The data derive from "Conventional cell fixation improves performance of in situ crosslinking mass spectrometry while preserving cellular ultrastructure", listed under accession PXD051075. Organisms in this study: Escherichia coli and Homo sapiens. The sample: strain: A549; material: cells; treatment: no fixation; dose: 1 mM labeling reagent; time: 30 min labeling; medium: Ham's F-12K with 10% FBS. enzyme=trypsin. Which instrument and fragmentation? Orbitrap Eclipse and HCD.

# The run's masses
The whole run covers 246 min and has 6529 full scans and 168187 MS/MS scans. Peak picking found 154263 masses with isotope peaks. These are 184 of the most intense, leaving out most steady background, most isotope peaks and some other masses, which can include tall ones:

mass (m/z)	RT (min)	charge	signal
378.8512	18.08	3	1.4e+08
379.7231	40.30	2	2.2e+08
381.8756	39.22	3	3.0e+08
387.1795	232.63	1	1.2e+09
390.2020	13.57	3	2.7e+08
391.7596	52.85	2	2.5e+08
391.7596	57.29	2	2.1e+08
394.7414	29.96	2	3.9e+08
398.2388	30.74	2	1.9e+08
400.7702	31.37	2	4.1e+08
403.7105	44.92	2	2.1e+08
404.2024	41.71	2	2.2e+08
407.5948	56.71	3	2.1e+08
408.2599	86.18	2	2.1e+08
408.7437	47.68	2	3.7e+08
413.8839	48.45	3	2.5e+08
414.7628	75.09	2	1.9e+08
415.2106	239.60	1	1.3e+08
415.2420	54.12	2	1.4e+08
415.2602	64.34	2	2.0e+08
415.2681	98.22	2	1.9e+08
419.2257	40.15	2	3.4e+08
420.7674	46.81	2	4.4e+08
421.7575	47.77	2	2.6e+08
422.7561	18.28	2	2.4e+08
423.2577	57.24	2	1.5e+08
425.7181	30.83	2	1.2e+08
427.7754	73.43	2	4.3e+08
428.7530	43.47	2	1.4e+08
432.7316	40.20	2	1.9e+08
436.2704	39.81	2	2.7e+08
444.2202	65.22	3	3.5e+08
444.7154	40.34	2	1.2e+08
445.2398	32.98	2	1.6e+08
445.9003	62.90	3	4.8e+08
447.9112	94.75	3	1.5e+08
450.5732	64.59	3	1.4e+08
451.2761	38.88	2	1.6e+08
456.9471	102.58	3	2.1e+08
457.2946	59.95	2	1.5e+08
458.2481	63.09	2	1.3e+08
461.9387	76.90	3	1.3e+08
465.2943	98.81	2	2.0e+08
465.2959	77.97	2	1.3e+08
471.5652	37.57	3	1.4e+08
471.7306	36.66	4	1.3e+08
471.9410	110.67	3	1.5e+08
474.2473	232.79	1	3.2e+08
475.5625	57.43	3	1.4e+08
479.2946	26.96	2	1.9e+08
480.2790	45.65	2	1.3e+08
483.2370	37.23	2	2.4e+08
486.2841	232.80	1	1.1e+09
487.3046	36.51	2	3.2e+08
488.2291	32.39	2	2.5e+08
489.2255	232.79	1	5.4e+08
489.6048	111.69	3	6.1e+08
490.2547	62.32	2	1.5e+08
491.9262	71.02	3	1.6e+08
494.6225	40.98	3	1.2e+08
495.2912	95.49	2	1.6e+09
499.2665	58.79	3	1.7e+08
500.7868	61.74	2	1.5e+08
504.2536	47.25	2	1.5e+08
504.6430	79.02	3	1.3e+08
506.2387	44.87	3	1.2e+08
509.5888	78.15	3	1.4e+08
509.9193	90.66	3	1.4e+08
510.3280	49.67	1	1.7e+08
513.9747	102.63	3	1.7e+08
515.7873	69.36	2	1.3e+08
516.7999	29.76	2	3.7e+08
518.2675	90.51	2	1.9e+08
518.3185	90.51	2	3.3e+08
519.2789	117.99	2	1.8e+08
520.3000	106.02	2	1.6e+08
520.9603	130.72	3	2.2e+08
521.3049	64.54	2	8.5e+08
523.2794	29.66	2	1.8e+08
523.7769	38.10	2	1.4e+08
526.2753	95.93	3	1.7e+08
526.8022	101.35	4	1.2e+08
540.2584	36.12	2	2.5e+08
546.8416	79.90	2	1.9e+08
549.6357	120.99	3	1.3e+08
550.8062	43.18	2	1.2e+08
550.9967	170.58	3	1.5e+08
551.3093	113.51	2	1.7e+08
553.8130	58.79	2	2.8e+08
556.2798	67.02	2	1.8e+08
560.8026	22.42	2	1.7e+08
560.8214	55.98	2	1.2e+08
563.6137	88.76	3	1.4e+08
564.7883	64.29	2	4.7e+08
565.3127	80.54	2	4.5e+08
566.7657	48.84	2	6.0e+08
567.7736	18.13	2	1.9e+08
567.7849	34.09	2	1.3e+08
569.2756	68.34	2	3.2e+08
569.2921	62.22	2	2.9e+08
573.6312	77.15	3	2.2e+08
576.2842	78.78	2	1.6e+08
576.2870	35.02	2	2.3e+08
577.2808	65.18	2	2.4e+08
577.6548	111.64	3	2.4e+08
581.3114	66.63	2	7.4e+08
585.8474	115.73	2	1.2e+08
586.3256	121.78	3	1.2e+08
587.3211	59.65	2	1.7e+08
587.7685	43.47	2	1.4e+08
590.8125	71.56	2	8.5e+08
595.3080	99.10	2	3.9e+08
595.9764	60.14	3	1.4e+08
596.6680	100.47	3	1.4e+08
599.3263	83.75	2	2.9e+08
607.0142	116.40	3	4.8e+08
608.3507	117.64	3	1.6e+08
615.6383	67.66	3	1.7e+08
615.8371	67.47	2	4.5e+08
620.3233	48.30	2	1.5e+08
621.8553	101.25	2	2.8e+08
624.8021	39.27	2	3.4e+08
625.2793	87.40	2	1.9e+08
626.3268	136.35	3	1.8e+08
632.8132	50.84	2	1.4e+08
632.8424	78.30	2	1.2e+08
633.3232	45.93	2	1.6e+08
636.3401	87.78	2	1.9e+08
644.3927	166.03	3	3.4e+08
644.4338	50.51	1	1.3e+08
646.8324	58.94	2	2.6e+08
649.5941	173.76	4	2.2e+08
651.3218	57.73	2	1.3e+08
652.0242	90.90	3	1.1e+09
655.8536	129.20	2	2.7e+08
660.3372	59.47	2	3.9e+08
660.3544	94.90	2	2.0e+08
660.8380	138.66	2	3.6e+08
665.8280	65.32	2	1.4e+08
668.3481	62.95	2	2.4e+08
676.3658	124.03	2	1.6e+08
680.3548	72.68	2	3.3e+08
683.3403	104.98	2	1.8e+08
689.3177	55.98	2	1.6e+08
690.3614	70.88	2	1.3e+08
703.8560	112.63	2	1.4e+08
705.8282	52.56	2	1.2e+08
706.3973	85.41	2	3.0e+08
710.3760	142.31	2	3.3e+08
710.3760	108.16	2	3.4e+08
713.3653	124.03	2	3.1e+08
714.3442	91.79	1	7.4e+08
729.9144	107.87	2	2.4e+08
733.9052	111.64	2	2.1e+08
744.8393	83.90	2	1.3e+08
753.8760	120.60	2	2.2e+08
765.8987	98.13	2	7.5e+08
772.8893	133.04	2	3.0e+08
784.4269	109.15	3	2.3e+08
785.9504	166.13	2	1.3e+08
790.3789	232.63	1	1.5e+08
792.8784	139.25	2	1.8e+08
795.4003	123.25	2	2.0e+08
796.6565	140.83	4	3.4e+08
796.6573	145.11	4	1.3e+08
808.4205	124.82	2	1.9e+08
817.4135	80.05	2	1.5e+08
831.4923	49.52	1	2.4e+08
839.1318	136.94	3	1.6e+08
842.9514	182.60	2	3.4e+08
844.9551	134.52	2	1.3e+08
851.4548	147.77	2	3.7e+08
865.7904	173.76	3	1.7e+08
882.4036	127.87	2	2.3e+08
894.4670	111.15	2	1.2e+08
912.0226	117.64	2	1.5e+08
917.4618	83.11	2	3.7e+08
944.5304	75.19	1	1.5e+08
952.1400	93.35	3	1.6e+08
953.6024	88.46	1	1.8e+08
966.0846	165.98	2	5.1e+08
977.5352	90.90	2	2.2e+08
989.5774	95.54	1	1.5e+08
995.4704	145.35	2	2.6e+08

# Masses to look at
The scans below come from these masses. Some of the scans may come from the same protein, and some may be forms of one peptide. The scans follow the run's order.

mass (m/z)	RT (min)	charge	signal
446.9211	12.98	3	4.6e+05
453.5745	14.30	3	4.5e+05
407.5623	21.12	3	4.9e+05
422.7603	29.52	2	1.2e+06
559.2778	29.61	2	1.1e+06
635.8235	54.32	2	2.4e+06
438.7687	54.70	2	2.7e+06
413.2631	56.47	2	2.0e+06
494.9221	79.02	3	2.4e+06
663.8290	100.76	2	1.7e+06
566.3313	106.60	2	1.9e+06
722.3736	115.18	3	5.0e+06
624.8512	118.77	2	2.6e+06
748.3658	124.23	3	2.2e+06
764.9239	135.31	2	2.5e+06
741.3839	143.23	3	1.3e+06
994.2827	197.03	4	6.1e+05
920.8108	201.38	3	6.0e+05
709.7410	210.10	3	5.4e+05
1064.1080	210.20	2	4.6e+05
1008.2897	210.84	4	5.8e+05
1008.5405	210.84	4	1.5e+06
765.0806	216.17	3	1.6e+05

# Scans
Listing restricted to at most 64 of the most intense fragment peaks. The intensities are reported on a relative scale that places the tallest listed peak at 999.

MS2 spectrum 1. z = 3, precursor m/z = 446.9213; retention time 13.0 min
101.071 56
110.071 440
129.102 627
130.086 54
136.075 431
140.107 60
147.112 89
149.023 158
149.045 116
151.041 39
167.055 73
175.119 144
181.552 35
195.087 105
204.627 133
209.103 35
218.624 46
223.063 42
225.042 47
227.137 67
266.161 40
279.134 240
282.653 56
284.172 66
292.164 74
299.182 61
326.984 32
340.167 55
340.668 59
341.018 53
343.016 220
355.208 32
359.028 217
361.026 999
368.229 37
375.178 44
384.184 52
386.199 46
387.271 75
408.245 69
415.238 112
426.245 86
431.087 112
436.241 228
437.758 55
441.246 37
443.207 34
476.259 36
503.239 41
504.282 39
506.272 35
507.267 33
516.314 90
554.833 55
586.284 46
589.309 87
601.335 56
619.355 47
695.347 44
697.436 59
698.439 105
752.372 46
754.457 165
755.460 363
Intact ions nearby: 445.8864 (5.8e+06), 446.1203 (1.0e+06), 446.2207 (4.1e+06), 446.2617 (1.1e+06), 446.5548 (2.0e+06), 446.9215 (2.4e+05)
Identified fragments: 175.12 is y1, 387.27 is y3, 441.25 is prec-NH3+++, 516.31 is y4, 554.83 is y9++, 619.36 is y10++, 695.35 is b6
Plausible peptides: {"TERPPNKEIVR": "probable, 90%"}

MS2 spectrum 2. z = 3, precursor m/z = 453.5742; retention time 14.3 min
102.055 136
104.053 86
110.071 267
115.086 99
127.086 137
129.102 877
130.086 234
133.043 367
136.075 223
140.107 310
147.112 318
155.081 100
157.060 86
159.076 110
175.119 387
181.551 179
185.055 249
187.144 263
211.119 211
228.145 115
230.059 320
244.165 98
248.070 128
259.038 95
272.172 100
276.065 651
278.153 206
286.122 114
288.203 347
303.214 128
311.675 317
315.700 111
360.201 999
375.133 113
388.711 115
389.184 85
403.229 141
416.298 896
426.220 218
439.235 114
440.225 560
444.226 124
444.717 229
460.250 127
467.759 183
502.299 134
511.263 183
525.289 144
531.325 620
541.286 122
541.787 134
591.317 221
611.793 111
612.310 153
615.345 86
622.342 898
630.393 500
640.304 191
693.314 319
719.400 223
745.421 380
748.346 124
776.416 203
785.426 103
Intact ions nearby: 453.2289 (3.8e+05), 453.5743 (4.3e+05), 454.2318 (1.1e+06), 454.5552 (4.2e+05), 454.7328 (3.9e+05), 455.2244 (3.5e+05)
Identified fragments: 102.06 is imm E, 104.05 is imm M, 129.10 is y1-H2O, 130.09 is y1-NH3, 147.11 is y1, 211.12 is b2-NH3, 228.15 is b2, 278.15 is y2, 389.18 is y3-H2O, 440.23 is b4, 460.25 is y7++, 467.76 is b8-H2O++, 511.26 is b5, 541.29 is b9++, 541.79 is b9++ iso1, 591.32 is y4, 612.31 is a6, 640.30 is b6
Plausible peptides: {"ARPDAEKK(prop)EMK": "probable, 85%"}

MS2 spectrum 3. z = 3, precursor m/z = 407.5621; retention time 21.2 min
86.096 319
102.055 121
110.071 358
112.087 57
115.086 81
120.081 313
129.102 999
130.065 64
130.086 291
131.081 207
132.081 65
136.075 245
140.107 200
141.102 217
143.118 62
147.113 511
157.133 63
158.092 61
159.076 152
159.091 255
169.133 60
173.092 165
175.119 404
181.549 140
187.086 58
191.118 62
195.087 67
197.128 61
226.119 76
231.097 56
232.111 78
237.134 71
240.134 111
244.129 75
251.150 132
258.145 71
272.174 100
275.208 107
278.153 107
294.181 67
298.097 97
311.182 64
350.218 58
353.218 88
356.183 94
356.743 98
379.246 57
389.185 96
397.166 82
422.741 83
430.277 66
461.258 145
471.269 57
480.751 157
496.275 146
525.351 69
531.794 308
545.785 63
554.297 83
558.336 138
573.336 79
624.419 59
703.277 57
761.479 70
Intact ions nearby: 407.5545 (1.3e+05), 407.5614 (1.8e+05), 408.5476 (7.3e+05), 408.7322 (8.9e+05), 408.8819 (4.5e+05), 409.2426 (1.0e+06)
Identified fragments: 86.10 is imm L/I, 110.07 is imm H, 129.10 is y1-H2O, 130.09 is y1-NH3, 147.11 is y1, 159.09 is imm W, 272.17 is a2, 275.21 is y2, 350.22 is internal-VHL, 379.25 is internal-HLK, 397.17 is internal-C(cam)HV, 461.26 is y7++, 525.35 is y4, 545.79 is y8-NH3++, 554.30 is y8++, 624.42 is y5, 761.48 is y6
Plausible peptides: {"LWC(cam)HVHLKK": "confident, 99%"}

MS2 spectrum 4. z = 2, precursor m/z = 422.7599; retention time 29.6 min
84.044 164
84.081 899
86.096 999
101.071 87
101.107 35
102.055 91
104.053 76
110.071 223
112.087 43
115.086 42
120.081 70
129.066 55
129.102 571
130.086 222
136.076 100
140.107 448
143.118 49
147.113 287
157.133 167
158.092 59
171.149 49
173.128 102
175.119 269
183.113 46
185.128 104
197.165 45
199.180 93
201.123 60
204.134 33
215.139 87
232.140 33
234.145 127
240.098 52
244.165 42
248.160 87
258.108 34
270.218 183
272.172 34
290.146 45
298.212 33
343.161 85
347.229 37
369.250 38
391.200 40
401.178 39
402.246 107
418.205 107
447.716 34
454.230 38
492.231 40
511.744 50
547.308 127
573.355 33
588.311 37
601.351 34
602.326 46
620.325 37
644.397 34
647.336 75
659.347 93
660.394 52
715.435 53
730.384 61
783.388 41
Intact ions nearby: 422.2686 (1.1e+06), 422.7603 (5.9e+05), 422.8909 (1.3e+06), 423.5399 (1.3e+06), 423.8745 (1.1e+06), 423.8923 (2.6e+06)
Identified fragments: 84.04 is imm E-H2O, 84.08 is imm K-NH3, 86.10 is imm L/I, 101.11 is imm K, 102.06 is imm E, 129.10 is y1-H2O, 130.09 is y1-NH3, 147.11 is y1, 157.13 is a1, 248.16 is y2, 270.22 is a2, 298.21 is b2, 347.23 is y3, 369.25 is b3, 547.31 is y5, 660.39 is y6
Plausible peptides: {"K(prop)LAEVTK": "likely, 70%"}

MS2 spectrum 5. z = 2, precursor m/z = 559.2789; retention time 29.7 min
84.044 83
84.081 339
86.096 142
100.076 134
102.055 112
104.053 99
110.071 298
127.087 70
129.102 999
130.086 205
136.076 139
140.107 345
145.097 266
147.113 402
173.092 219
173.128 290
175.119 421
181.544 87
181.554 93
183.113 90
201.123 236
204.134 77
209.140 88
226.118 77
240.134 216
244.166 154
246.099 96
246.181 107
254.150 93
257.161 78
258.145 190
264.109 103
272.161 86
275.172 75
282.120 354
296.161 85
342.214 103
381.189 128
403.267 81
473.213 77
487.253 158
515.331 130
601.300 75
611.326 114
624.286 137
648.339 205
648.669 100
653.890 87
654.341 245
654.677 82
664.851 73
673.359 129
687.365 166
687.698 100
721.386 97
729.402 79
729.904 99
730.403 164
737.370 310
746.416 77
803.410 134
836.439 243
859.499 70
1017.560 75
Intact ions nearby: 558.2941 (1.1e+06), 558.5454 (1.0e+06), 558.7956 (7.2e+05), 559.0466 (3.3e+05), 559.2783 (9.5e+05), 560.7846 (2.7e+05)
Identified fragments: 84.08 is imm K-NH3, 86.10 is imm L/I, 104.05 is imm M, 110.07 is imm H, 129.10 is y1-H2O, 130.09 is y1-NH3, 147.11 is y1, 246.18 is y2, 264.11 is b3-H2O, 282.12 is b3, 381.19 is b4, 487.25 is y8++, 624.29 is y5, 737.37 is y6, 836.44 is y7
Plausible peptides: {"GSHVLSC(cam)MVK": "confident, 99%"}

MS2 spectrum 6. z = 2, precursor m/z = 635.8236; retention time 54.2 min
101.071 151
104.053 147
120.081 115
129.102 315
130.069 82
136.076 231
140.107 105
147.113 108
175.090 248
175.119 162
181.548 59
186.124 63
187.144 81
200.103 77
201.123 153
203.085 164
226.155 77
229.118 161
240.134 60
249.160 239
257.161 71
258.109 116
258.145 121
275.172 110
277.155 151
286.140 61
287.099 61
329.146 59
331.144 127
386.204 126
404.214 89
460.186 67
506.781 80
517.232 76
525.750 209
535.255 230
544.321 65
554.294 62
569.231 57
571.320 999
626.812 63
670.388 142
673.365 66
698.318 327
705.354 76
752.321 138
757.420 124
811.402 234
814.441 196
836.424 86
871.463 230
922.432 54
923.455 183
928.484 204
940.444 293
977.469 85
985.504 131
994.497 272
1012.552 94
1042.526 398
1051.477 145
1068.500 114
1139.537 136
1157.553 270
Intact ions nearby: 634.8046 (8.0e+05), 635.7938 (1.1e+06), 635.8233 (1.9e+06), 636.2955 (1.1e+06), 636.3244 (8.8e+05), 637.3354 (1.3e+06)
Identified fragments: 101.07 is imm Q, 136.08 is imm Y, 175.12 is y1, 249.16 is a2, 277.16 is b2, 544.32 is y4, 626.81 is prec-H2O++, 673.37 is y5, 836.42 is y6, 923.46 is y7, 977.47 is y8-NH3, 994.50 is y8, 1139.54 is y9-H2O, 1157.55 is y9
Plausible peptides: {"LYASYEK(prop)QGR": "probable, 90%"}

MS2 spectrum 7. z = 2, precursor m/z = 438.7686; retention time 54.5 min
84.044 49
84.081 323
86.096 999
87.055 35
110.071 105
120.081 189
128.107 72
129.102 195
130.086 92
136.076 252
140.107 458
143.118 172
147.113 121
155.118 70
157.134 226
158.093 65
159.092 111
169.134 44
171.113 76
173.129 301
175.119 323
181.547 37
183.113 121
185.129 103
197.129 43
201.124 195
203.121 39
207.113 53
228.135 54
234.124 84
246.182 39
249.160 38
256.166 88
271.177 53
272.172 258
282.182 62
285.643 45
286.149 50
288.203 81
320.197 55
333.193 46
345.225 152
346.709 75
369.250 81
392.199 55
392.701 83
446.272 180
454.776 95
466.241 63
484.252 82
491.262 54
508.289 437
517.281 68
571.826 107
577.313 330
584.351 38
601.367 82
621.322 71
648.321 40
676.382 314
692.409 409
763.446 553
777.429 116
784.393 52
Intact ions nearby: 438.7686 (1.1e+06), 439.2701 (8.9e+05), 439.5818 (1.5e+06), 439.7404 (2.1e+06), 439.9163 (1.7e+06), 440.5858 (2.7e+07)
Identified fragments: 86.10 is imm L/I, 136.08 is imm Y, 143.12 is internal-GI-CO, 157.13 is a2, 158.09 is y1-NH3, 171.11 is internal-GI, 175.12 is y1, 185.13 is b2, 256.17 is internal-AK(prop), 271.18 is y2-NH3, 288.20 is y2, 345.23 is y3, 346.71 is y5++, 369.25 is b3, 491.26 is y4-NH3, 508.29 is y4, 692.41 is y5, 763.45 is y6
Plausible peptides: {"IAK(prop)YGIR": "probable, 90%"}

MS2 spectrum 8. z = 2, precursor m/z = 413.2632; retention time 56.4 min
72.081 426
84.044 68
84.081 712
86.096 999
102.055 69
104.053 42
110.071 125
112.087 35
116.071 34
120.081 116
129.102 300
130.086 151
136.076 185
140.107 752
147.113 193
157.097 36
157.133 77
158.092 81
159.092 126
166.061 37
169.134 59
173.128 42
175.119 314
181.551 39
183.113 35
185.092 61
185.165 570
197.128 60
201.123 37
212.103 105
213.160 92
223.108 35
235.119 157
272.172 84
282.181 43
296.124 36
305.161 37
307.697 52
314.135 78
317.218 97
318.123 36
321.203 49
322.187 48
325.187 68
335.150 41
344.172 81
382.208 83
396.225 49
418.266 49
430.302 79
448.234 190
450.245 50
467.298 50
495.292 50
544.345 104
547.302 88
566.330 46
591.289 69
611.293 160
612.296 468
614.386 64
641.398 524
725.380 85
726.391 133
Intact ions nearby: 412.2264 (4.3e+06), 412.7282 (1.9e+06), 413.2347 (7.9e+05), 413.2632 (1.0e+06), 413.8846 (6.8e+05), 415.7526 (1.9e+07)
Identified fragments: 84.08 is imm K-NH3, 86.10 is imm L/I, 129.10 is y1-H2O, 130.09 is y1-NH3, 147.11 is y1, 157.13 is a1, 282.18 is b2, 317.22 is y3, 321.20 is y6++, 325.19 is internal-PNL, 382.21 is internal-PNLG, 396.23 is b3, 430.30 is y4, 495.29 is internal-PNLGL, 544.35 is y5, 566.33 is b5, 641.40 is y6
Plausible peptides: {"K(prop)PNLGLK": "probable, 90%"}

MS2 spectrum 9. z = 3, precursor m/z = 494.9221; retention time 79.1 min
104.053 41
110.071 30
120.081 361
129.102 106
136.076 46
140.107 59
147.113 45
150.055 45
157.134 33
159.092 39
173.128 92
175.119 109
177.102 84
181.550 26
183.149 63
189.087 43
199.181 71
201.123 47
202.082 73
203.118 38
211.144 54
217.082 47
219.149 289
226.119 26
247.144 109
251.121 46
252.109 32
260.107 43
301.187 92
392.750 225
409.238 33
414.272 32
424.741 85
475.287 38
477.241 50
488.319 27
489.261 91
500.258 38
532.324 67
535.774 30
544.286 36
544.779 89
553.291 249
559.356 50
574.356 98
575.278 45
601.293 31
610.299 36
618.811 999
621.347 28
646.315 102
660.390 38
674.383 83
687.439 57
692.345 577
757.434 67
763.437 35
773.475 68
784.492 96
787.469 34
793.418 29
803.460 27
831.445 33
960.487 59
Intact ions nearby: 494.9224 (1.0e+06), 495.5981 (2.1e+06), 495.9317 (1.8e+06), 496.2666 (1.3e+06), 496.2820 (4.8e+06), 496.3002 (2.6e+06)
Identified fragments: 104.05 is imm M, 120.08 is imm F, 175.12 is y1, 219.15 is a2, 247.14 is b2, 260.11 is internal-MQ, 424.74 is y6++, 489.26 is y7++, 500.26 is y4-NH3, 544.29 is y8-H2O++, 544.78 is y8-NH3++, 553.29 is y8++, 610.30 is y9-NH3++, 618.81 is y9++, 646.32 is b10-NH3++, 692.35 is y10++, 831.45 is y6-NH3, 960.49 is y7-NH3
Plausible peptides: {"VFMQEFK(prop)EGRR": "probable, 90%"}

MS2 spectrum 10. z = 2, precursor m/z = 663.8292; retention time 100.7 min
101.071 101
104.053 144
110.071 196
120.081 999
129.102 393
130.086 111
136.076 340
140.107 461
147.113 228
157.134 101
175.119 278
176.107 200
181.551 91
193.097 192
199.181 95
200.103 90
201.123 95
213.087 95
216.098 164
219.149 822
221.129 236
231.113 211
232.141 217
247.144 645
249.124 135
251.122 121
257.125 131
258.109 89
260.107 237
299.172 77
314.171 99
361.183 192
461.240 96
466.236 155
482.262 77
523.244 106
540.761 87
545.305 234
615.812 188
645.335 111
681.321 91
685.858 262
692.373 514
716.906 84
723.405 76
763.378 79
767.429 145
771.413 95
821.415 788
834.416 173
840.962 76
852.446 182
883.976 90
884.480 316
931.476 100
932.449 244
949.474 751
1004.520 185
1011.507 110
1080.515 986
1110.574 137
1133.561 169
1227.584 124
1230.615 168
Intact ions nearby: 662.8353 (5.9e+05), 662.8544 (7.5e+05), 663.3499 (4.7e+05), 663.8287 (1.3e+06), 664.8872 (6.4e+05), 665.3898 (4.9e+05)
Against scan 9, the neutral mass is about 156.10 Da lighter. Recurring here: that scan's b2 and y1. Moved by the same mass, divided by the ion's charge: scan 9's y9++ to 540.76 (y8++ here).
Identified fragments: 101.07 is imm Q, 104.05 is imm M, 120.08 is imm F, 175.12 is y1, 219.15 is a2, 232.14 is y2, 247.14 is b2, 258.11 is internal-QE, 260.11 is internal-MQ, 314.17 is internal-K(prop)E, 361.18 is y3, 461.24 is internal-EFK(prop), 466.24 is y7-H2O++, 540.76 is y8++, 545.31 is y4, 692.37 is y5, 821.42 is y6, 932.45 is y7-NH3, 949.47 is y7, 1080.52 is y8, 1227.58 is y9
Plausible peptides: {"VFMQEFK(prop)EGR": "probable, 90%"}

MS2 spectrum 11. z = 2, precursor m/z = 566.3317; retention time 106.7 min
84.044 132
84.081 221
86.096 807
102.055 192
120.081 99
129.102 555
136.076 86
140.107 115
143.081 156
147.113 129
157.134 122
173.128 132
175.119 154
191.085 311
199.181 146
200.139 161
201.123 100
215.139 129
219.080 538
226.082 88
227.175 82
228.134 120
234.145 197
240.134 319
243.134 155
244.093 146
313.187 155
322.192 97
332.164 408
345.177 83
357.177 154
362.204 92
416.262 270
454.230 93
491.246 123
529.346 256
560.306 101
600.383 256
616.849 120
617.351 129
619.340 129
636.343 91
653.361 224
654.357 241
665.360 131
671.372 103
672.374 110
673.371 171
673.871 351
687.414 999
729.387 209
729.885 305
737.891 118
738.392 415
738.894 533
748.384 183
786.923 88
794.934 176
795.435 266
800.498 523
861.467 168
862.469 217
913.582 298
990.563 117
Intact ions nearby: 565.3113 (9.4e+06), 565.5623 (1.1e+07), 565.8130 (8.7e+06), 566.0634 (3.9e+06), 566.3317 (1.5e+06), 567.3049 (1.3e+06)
Identified fragments: 86.10 is imm L/I, 175.12 is y1, 191.09 is a2, 219.08 is b2, 332.16 is b3, 416.26 is y3, 529.35 is y4, 600.38 is y5, 687.41 is y6, 800.50 is y7, 913.58 is y8
Plausible peptides: {"SMLLSAIGK(prop)R": "probable, 90%"}

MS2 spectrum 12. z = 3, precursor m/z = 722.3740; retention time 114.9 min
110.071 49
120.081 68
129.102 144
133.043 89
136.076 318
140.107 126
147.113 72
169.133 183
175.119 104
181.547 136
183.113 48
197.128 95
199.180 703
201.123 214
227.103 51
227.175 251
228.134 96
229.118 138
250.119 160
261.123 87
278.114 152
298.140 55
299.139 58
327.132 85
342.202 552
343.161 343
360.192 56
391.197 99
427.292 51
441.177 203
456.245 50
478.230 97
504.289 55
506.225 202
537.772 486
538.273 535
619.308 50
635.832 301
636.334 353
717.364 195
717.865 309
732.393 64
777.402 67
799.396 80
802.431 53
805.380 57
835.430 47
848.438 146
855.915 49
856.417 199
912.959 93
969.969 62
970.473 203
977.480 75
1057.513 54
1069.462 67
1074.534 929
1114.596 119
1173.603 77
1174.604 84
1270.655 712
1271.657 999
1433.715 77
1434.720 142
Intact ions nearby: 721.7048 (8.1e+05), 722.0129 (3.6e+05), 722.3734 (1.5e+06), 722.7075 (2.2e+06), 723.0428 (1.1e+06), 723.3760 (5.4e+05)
Identified fragments: 133.04 is imm C(cam), 136.08 is imm Y, 169.13 is internal-PV-CO, 175.12 is y1, 183.11 is internal-LS-H2O, 197.13 is internal-PV, 199.18 is a2, 201.12 is internal-LS, 227.10 is internal-PE, 227.18 is b2, 228.13 is internal-IN, 229.12 is internal-ID, 250.12 is internal-NY-CO, 261.12 is internal-YP, 278.11 is internal-NY, 298.14 is internal-PEA, 299.14 is internal-YY-CO, 327.13 is internal-YY, 342.20 is b3, 343.16 is internal-DIN, 360.19 is internal-YPV, 391.20 is internal-INY, 441.18 is internal-NYY, 456.25 is internal-IDIN, 504.29 is y4, 506.23 is internal-DINY, 537.77 is y9++, 538.27 is y9++ iso1, 635.83 is y11++, 636.33 is y11++ iso1, 717.36 is y12++, 717.87 is y12++ iso1, 732.39 is b6, 777.40 is y6, 848.44 is y7, 855.92 is y14++, 969.97 is y16++, 977.48 is y8, 1057.51 is y9-NH3, 1074.53 is y9, 1173.60 is y10, 1174.60 is y10 iso1, 1270.66 is y11, 1271.66 is y11 iso1, 1433.72 is y12
Plausible peptides: {"IIDINYYPVPEAC(cam)LSNKR": "confident, 99%"}

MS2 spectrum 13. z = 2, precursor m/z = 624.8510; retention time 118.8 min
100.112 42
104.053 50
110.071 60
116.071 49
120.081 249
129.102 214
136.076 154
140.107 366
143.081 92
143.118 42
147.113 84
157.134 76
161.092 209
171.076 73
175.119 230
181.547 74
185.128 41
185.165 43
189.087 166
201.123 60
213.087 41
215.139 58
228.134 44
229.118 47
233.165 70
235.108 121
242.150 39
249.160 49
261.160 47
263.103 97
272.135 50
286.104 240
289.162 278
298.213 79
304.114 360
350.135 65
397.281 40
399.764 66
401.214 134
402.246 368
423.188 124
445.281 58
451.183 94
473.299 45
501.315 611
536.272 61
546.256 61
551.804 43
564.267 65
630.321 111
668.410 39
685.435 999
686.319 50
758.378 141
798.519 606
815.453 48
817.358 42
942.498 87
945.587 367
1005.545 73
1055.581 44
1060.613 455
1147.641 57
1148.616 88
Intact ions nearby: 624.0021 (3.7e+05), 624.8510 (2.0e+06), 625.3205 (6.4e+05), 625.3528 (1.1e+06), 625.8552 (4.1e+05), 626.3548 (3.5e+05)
Identified fragments: 120.08 is imm F, 161.09 is a2, 171.08 is b2-H2O, 175.12 is y1, 189.09 is b2, 228.13 is internal-LN, 233.17 is internal-FL-CO, 235.11 is internal-DF-CO, 261.16 is internal-FL, 263.10 is internal-DF, 272.14 is y2-NH3, 286.10 is b3-H2O, 289.16 is y2, 298.21 is internal-LK(prop), 304.11 is b3, 350.14 is internal-SDF, 397.28 is internal-LK(prop)V, 399.76 is y6++, 402.25 is y3, 423.19 is a4, 445.28 is internal-FLK(prop), 451.18 is b4, 473.30 is y7++, 501.32 is y4, 536.27 is a5, 546.26 is b5-H2O, 564.27 is b5, 668.41 is y5-NH3, 685.44 is y5, 798.52 is y6, 945.59 is y7, 1060.61 is y8, 1147.64 is y9
Plausible peptides: {"TSDFLK(prop)VLNR": "probable, 90%"}

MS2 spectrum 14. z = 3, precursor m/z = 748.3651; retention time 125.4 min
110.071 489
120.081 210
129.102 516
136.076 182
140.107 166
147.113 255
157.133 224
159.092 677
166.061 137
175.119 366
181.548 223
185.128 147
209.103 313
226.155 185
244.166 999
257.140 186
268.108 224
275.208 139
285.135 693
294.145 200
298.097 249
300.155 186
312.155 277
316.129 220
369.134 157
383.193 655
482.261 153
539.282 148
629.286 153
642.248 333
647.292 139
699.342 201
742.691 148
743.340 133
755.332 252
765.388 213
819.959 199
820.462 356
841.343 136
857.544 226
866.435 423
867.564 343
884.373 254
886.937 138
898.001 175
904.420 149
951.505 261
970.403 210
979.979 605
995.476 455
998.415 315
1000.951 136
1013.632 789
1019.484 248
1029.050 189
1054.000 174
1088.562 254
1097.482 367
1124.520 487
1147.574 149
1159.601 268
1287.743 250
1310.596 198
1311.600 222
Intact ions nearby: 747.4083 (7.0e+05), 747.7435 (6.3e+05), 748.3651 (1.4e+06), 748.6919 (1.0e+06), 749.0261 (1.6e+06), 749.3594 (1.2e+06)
Identified fragments: 110.07 is imm H, 120.08 is imm F, 136.08 is imm Y, 159.09 is imm W, 175.12 is y1, 257.14 is a2, 285.14 is b2, 699.34 is y16+++, 742.69 is prec-NH3+++, 820.46 is y6, 886.94 is y14++, 951.51 is y7, 979.98 is y15++, 1088.56 is y8, 1159.60 is y9
Plausible peptides: {"FHWEQDQIAHMK(prop)NYIAR": "unlikely, 35%"}

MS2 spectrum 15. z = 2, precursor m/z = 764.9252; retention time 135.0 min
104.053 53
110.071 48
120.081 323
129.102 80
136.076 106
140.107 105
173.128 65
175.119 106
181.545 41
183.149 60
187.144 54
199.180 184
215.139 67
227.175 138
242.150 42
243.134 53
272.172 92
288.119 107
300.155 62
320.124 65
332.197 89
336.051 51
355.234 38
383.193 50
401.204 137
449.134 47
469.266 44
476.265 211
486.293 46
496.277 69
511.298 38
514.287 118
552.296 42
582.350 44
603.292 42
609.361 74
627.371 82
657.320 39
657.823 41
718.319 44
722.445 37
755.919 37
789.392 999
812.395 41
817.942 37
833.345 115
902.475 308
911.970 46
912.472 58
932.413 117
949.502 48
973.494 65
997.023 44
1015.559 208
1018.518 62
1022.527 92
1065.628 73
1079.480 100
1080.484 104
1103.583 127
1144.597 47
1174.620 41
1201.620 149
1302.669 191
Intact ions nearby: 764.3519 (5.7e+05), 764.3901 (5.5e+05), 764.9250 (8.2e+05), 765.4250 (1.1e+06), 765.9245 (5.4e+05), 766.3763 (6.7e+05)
Identified fragments: 104.05 is imm M, 175.12 is y1, 187.14 is internal-LT-CO, 199.18 is a2, 215.14 is internal-LT, 227.18 is b2, 243.13 is internal-EL, 288.12 is internal-TGE, 300.16 is internal-GEL, 401.20 is internal-LTGE, 476.27 is y4, 486.29 is a5, 496.28 is b5-H2O, 514.29 is b5, 609.36 is b6-H2O, 627.37 is b6, 722.45 is b7-H2O, 755.92 is prec-H2O++, 789.39 is y7, 902.48 is y8, 1015.56 is y9, 1144.60 is y10, 1201.62 is y11, 1302.67 is y12
Plausible peptides: {"LLTGELLPTDGMIR": "confident, 99%"}

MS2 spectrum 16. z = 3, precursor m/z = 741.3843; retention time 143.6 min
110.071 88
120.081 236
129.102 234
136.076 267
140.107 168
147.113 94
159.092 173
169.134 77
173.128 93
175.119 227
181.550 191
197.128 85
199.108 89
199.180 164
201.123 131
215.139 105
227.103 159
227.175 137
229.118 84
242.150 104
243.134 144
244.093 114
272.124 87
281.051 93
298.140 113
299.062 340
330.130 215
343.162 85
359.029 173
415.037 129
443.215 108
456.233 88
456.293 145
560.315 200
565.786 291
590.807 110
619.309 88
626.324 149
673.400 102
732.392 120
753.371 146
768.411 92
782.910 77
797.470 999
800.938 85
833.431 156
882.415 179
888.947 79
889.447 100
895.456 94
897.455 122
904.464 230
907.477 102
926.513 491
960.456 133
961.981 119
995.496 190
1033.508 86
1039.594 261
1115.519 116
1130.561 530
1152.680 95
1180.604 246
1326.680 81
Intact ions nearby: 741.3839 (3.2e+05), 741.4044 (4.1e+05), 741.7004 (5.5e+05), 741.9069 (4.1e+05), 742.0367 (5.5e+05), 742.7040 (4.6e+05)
Identified fragments: 136.08 is imm Y, 175.12 is y1, 199.18 is a2, 227.18 is b2, 298.14 is internal-PEA, 343.16 is internal-DIN, 560.32 is y4, 565.79 is y9++, 673.40 is y5, 732.39 is b6, 833.43 is y6, 895.46 is b7, 904.46 is y7, 1033.51 is y8, 1130.56 is y9, 1326.68 is y11
Plausible peptides: {"IIDINYYPVPEAC(cam)LSNK(prop)R picked at isotope +1": "probable, 90%"}

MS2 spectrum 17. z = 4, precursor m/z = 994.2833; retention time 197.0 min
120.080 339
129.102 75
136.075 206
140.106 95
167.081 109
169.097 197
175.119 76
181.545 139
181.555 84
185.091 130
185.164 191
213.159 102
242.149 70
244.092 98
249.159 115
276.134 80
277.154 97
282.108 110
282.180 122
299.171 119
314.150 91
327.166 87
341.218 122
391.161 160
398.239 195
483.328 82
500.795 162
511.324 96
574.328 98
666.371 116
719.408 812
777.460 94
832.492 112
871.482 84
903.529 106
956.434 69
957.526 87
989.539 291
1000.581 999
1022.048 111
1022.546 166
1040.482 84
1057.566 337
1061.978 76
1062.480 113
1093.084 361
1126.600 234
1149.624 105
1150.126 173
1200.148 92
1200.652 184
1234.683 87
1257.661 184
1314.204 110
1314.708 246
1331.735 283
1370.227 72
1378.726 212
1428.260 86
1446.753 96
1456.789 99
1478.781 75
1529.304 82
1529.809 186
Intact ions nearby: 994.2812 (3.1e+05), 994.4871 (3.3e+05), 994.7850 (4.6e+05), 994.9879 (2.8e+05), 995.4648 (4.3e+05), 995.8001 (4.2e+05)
Identified fragments: 136.08 is imm Y, 175.12 is y1, 185.16 is a2, 213.16 is b2, 299.17 is internal-IQG, 341.22 is b3, 398.24 is b4, 483.33 is a5, 511.32 is b5, 777.46 is y7, 871.48 is y16++, 957.53 is y18++, 989.54 is y9, 1022.05 is y19++, 1022.55 is y19++ iso1, 1057.57 is y20++, 1093.08 is y21++, 1126.60 is y10, 1149.62 is y22++, 1150.13 is y22++ iso1, 1200.15 is y23++, 1200.65 is b12-H2O, 1257.66 is y24++, 1314.20 is y25++, 1314.71 is y25++ iso1, 1378.73 is y26++, 1428.26 is y27++, 1456.79 is y13, 1478.78 is y28++, 1529.30 is y29++, 1529.81 is y29++ iso1
Plausible peptides: {"VIQGLYSGVTTVELDTLAAETAATLTTKHPDYAILAAR": "confident, 99%"}
Likely also present: YLNQDYEALRNEC(cam)LEAGTLFQDPSFPAIPSALGFK, charge 4, m/z 994.49; its peaks: 277.15 is b2, 719.41 is y7, 832.49 is y8, 903.53 is y9, 1000.58 is y10, 1234.68 is y12, 1331.74 is y13, 1446.75 is y14

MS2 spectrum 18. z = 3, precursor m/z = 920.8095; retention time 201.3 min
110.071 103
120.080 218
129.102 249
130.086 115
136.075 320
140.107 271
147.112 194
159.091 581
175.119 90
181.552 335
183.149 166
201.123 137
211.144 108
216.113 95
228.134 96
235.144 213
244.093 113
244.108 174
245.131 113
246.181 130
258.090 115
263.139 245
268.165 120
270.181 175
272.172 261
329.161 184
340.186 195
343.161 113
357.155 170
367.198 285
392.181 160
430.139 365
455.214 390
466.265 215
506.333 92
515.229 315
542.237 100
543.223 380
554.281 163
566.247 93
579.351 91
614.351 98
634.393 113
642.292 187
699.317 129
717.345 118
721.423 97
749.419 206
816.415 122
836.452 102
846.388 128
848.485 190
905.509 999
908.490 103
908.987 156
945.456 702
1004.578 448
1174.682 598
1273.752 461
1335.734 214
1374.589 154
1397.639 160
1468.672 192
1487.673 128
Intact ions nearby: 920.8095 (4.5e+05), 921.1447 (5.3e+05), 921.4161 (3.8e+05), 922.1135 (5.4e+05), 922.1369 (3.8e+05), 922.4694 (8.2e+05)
Identified fragments: -
Plausible peptides: no confident match

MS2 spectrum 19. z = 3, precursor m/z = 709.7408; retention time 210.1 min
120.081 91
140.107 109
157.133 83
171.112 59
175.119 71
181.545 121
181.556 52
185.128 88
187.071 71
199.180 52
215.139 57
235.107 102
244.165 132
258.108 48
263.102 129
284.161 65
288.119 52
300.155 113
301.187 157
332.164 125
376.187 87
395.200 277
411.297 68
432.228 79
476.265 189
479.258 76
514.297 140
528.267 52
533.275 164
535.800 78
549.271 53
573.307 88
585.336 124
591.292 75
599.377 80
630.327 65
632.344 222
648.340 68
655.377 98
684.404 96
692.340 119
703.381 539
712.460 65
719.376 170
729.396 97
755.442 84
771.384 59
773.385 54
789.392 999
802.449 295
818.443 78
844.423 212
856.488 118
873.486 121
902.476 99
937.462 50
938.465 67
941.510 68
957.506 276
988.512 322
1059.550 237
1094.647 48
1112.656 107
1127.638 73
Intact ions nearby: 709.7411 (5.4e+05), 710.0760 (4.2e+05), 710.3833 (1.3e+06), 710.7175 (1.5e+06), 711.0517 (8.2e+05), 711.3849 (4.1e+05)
Relative to scan 15, this peptide measures about 598.36 Da heavier. The peaks in common include that scan's y1, y4, y7 and y8. Shifted by that mass: that scan's b5 to 1112.66 (b10 here).
Identified fragments: 175.12 is y1, 284.16 is b3-H2O, 288.12 is internal-TGE, 300.16 is internal-GEL, 395.20 is y7++, 411.30 is internal-LLK(prop), 476.27 is y4, 591.29 is y5, 599.38 is b5, 692.34 is y6, 712.46 is b6, 771.38 is y7-H2O, 789.39 is y7, 902.48 is y8, 1094.65 is b10-H2O, 1112.66 is b10
Plausible peptides: {"STLLK(prop)LLTGELLPTDGMIR": "probable, 90%"}

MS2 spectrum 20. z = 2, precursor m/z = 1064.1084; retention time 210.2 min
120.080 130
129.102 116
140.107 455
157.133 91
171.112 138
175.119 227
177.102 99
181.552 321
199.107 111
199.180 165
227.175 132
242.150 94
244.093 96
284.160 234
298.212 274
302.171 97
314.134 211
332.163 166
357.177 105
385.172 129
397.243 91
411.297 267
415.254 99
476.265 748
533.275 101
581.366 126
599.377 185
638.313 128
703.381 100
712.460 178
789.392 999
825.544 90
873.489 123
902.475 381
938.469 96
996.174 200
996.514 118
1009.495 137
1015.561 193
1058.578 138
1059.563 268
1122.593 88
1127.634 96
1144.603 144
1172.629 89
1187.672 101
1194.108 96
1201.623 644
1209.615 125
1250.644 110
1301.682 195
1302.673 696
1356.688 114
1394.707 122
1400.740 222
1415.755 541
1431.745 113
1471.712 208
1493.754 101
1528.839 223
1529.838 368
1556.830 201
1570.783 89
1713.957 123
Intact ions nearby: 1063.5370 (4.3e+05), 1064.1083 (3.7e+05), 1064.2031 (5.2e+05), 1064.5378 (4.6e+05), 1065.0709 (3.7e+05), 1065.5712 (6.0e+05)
Same neutral mass as scan 19, at another charge and at about the same time. Recurring here: that scan's b5, b6, y1, y4, y7 and y8.
Identified fragments: 171.11 is internal-PT-CO, 175.12 is y1, 199.11 is internal-PT, 199.18 is internal-LL-CO, 227.18 is internal-LL, 284.16 is b3-H2O, 298.21 is internal-LK(prop), 302.17 is b3, 314.13 is internal-PTD, 397.24 is b4-H2O, 411.30 is internal-LLK(prop), 415.25 is b4, 476.27 is y4, 581.37 is b5-H2O, 599.38 is b5, 712.46 is b6, 789.39 is y7, 825.54 is b7, 902.48 is y8, 1015.56 is y9, 1144.60 is y10, 1201.62 is y11, 1302.67 is y12, 1415.76 is y13, 1528.84 is y14, 1529.84 is y14 iso1
Plausible peptides: {"STLLK(prop)LLTGELLPTDGMIR": "probable, 90%"}

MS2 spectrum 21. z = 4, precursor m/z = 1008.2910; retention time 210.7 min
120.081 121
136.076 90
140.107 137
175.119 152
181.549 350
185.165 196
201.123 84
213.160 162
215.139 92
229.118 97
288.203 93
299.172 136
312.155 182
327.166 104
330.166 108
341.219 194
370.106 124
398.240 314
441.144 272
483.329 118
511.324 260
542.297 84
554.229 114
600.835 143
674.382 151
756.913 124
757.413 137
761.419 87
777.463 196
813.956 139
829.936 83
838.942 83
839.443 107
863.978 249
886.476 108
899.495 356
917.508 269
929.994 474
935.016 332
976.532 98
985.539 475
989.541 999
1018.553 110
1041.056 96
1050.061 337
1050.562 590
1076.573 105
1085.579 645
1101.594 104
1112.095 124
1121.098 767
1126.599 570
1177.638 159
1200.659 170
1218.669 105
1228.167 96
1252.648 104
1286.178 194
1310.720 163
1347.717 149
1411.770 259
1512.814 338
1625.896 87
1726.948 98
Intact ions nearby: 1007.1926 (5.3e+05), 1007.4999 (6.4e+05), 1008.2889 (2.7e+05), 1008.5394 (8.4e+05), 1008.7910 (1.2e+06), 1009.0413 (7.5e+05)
Against scan 17, this peptide measures about 56.03 Da heavier. Recurring here: scan 17's b2, b3, b4, b5, y1, y7, y9 and y10. Moved by the same mass, divided by the ion's charge: scan 17's y13 to 1512.81, y16++ to 899.50, y18++ to 985.54, y19++ to 1050.06, y20++ to 1085.58.
Identified fragments: 136.08 is imm Y, 175.12 is y1, 185.17 is a2, 201.12 is internal-VT, 213.16 is b2, 215.14 is internal-TL, 229.12 is internal-VE, 299.17 is internal-IQG, 312.16 is internal-TVE-H2O, 330.17 is internal-TVE, 341.22 is b3, 398.24 is b4, 483.33 is a5, 511.32 is b5, 674.38 is b6, 756.91 is y13++, 757.41 is y13++ iso1, 761.42 is b7, 777.46 is y7, 863.98 is y15++, 899.50 is y16++, 917.51 is b9, 935.02 is y17++, 976.53 is y18-H2O++, 985.54 is y18++, 989.54 is y9, 1018.55 is b10, 1041.06 is y19-H2O++, 1050.06 is y19++, 1050.56 is y19++ iso1, 1076.57 is y20-H2O++, 1085.58 is y20++, 1101.59 is b11-H2O, 1112.10 is y21-H2O++, 1121.10 is y21++, 1126.60 is y10, 1177.64 is y22++, 1200.66 is b12-H2O, 1218.67 is b12, 1228.17 is y23++, 1310.72 is y11, 1347.72 is b13, 1411.77 is y12, 1512.81 is y13, 1625.90 is y14, 1726.95 is y15
Plausible peptides: {"VIQGLYSGVTTVELDTLAAETAATLTTK(prop)HPDYAILAAR": "probable, 90%"}

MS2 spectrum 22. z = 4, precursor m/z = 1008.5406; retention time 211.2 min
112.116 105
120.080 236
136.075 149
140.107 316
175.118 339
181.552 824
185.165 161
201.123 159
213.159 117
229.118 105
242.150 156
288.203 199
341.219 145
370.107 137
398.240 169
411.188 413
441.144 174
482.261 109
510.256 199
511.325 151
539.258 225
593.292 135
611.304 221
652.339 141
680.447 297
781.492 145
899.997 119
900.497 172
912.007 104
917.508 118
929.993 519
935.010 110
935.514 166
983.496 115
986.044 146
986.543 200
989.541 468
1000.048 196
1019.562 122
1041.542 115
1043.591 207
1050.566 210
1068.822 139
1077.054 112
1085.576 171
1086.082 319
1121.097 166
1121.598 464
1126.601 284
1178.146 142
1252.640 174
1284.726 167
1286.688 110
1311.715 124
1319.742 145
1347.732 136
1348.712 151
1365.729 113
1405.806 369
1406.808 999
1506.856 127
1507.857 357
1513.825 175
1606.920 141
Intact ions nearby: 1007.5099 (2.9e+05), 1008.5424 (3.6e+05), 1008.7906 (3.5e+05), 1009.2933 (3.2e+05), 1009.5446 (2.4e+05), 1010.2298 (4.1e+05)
Compared with scan 17, this peptide measures about 57.03 Da heavier. Recurring here: scan 17's b2, b3, b4, b5, y1, y9 and y10. Moved by the same mass, divided by the ion's charge: that scan's y13 to 1513.83, y16++ to 900.00, y18++ to 986.04, y19++ to 1050.57, y20++ to 1086.08.
Identified fragments: 136.08 is imm Y, 175.12 is y1, 185.17 is a2, 213.16 is b2, 341.22 is b3, 398.24 is b4, 511.33 is b5, 900.00 is y16++, 900.50 is b9-NH3, 917.51 is b9, 935.51 is y17++, 986.04 is y18++, 986.54 is y18++ iso1, 989.54 is y9, 1041.54 is y19-H2O++, 1050.57 is y19++, 1077.05 is y20-H2O++, 1085.58 is b31+++, 1086.08 is y20++, 1121.60 is y21++, 1126.60 is y10, 1178.15 is y22++, 1311.72 is y11, 1347.73 is b13, 1513.83 is y13
Plausible peptides: {"VIQGLYSGVTTVELDTLAAETAATLTTK(cam)HPDYAILAAR": "probable, 90%"}

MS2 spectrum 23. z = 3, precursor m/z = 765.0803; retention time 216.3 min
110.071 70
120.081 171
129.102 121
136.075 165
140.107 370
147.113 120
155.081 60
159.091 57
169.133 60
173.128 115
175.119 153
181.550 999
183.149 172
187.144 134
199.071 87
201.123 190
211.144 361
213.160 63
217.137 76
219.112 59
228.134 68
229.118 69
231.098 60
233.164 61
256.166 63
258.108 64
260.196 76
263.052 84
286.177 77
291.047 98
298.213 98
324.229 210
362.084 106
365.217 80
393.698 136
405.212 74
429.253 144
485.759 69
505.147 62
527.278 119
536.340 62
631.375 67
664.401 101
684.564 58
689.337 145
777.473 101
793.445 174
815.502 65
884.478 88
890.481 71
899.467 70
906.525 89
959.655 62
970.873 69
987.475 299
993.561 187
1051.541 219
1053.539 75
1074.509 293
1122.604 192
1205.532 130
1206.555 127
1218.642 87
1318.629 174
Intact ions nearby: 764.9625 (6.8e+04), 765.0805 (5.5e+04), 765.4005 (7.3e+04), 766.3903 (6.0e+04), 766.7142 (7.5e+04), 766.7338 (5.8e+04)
Identified fragments: 129.10 is y1-H2O, 136.08 is imm Y, 147.11 is y1, 187.14 is y3++, 217.14 is a2, 260.20 is y2, 286.18 is internal-LAT, 393.70 is b6++, 405.21 is internal-QYL, 429.25 is b3, 485.76 is b8++, 527.28 is b9-H2O++, 536.34 is y4, 664.40 is y5, 689.34 is b5, 793.45 is y6, 899.47 is b7, 906.53 is y7, 993.56 is y8, 1053.54 is b9-H2O, 1122.60 is y9
Plausible peptides: {"MLK(prop)MEPLATVESLEQYLLK picked at isotope +1": "probable, 90%"}

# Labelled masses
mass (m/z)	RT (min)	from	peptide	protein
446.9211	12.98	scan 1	TERPPNKEIVR	BAZ1B
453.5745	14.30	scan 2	ARPDAEKK(prop)EMK	ARPC2
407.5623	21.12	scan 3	LWC(cam)HVHLKK	BAZ1B
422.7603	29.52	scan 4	K(prop)LAEVTK (uncertain)	RRM1, if the peptide is right
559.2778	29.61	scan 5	GSHVLSC(cam)MVK	BAZ1B
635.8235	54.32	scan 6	LYASYEK(prop)QGR	RRM1
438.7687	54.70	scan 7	IAK(prop)YGIR	RRM1
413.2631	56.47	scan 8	K(prop)PNLGLK	BAZ1B
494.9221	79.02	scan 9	VFMQEFK(prop)EGRR	ARPC2
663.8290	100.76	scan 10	VFMQEFK(prop)EGR	ARPC2
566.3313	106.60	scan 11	SMLLSAIGK(prop)R	ABCF2
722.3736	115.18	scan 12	IIDINYYPVPEAC(cam)LSNKR	RRM1
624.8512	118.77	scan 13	TSDFLK(prop)VLNR	ARPC2
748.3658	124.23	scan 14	FHWEQDQIAHMK(prop)NYIAR (only a guess)	ABCF2, if the peptide is right
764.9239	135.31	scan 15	LLTGELLPTDGMIR	ABCF2
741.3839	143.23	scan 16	IIDINYYPVPEAC(cam)LSNK(prop)R picked at isotope +1	RRM1
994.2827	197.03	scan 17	VIQGLYSGVTTVELDTLAAETAATLTTKHPDYAILAAR	RRM1
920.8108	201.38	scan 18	not assigned	-
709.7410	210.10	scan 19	STLLK(prop)LLTGELLPTDGMIR	ABCF2
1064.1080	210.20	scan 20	STLLK(prop)LLTGELLPTDGMIR	ABCF2
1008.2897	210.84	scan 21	VIQGLYSGVTTVELDTLAAETAATLTTK(prop)HPDYAILAAR	RRM1
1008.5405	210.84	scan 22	VIQGLYSGVTTVELDTLAAETAATLTTK(cam)HPDYAILAAR	RRM1
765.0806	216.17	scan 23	MLK(prop)MEPLATVESLEQYLLK picked at isotope +1	HECTD1

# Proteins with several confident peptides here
- Scans 1, 3, 5 and 8: 4 peptides of Tyrosine-protein kinase BAZ1B (BAZ1B, Q9UIG0). These scans cover residues 244-254, 336-344, 1037-1043 and 1422-1431 of its 1483 residues.
- Scans 2, 9, 10 and 13: 4 peptides of Actin-related protein 2/3 complex subunit 2 (ARPC2, O15144). These scans cover residues 180-190 and 270-290 of its 300 residues.
- Scans 6, 7, 12, 16, 17, 21 and 22: 4 peptides of Ribonucleoside-diphosphate reductase large subunit (RRM1, P23921). These scans cover residues 43-80, 370-379, 480-497 and 588-594 of its 792 residues. Scan 4 may belong here too.
- Scans 11, 15, 19 and 20: 3 peptides of ATP-binding cassette sub-family F member 2 (ABCF2, Q9UG63). These scans cover residues 125-134 and 437-455 of its 623 residues. Scan 14 may belong here too.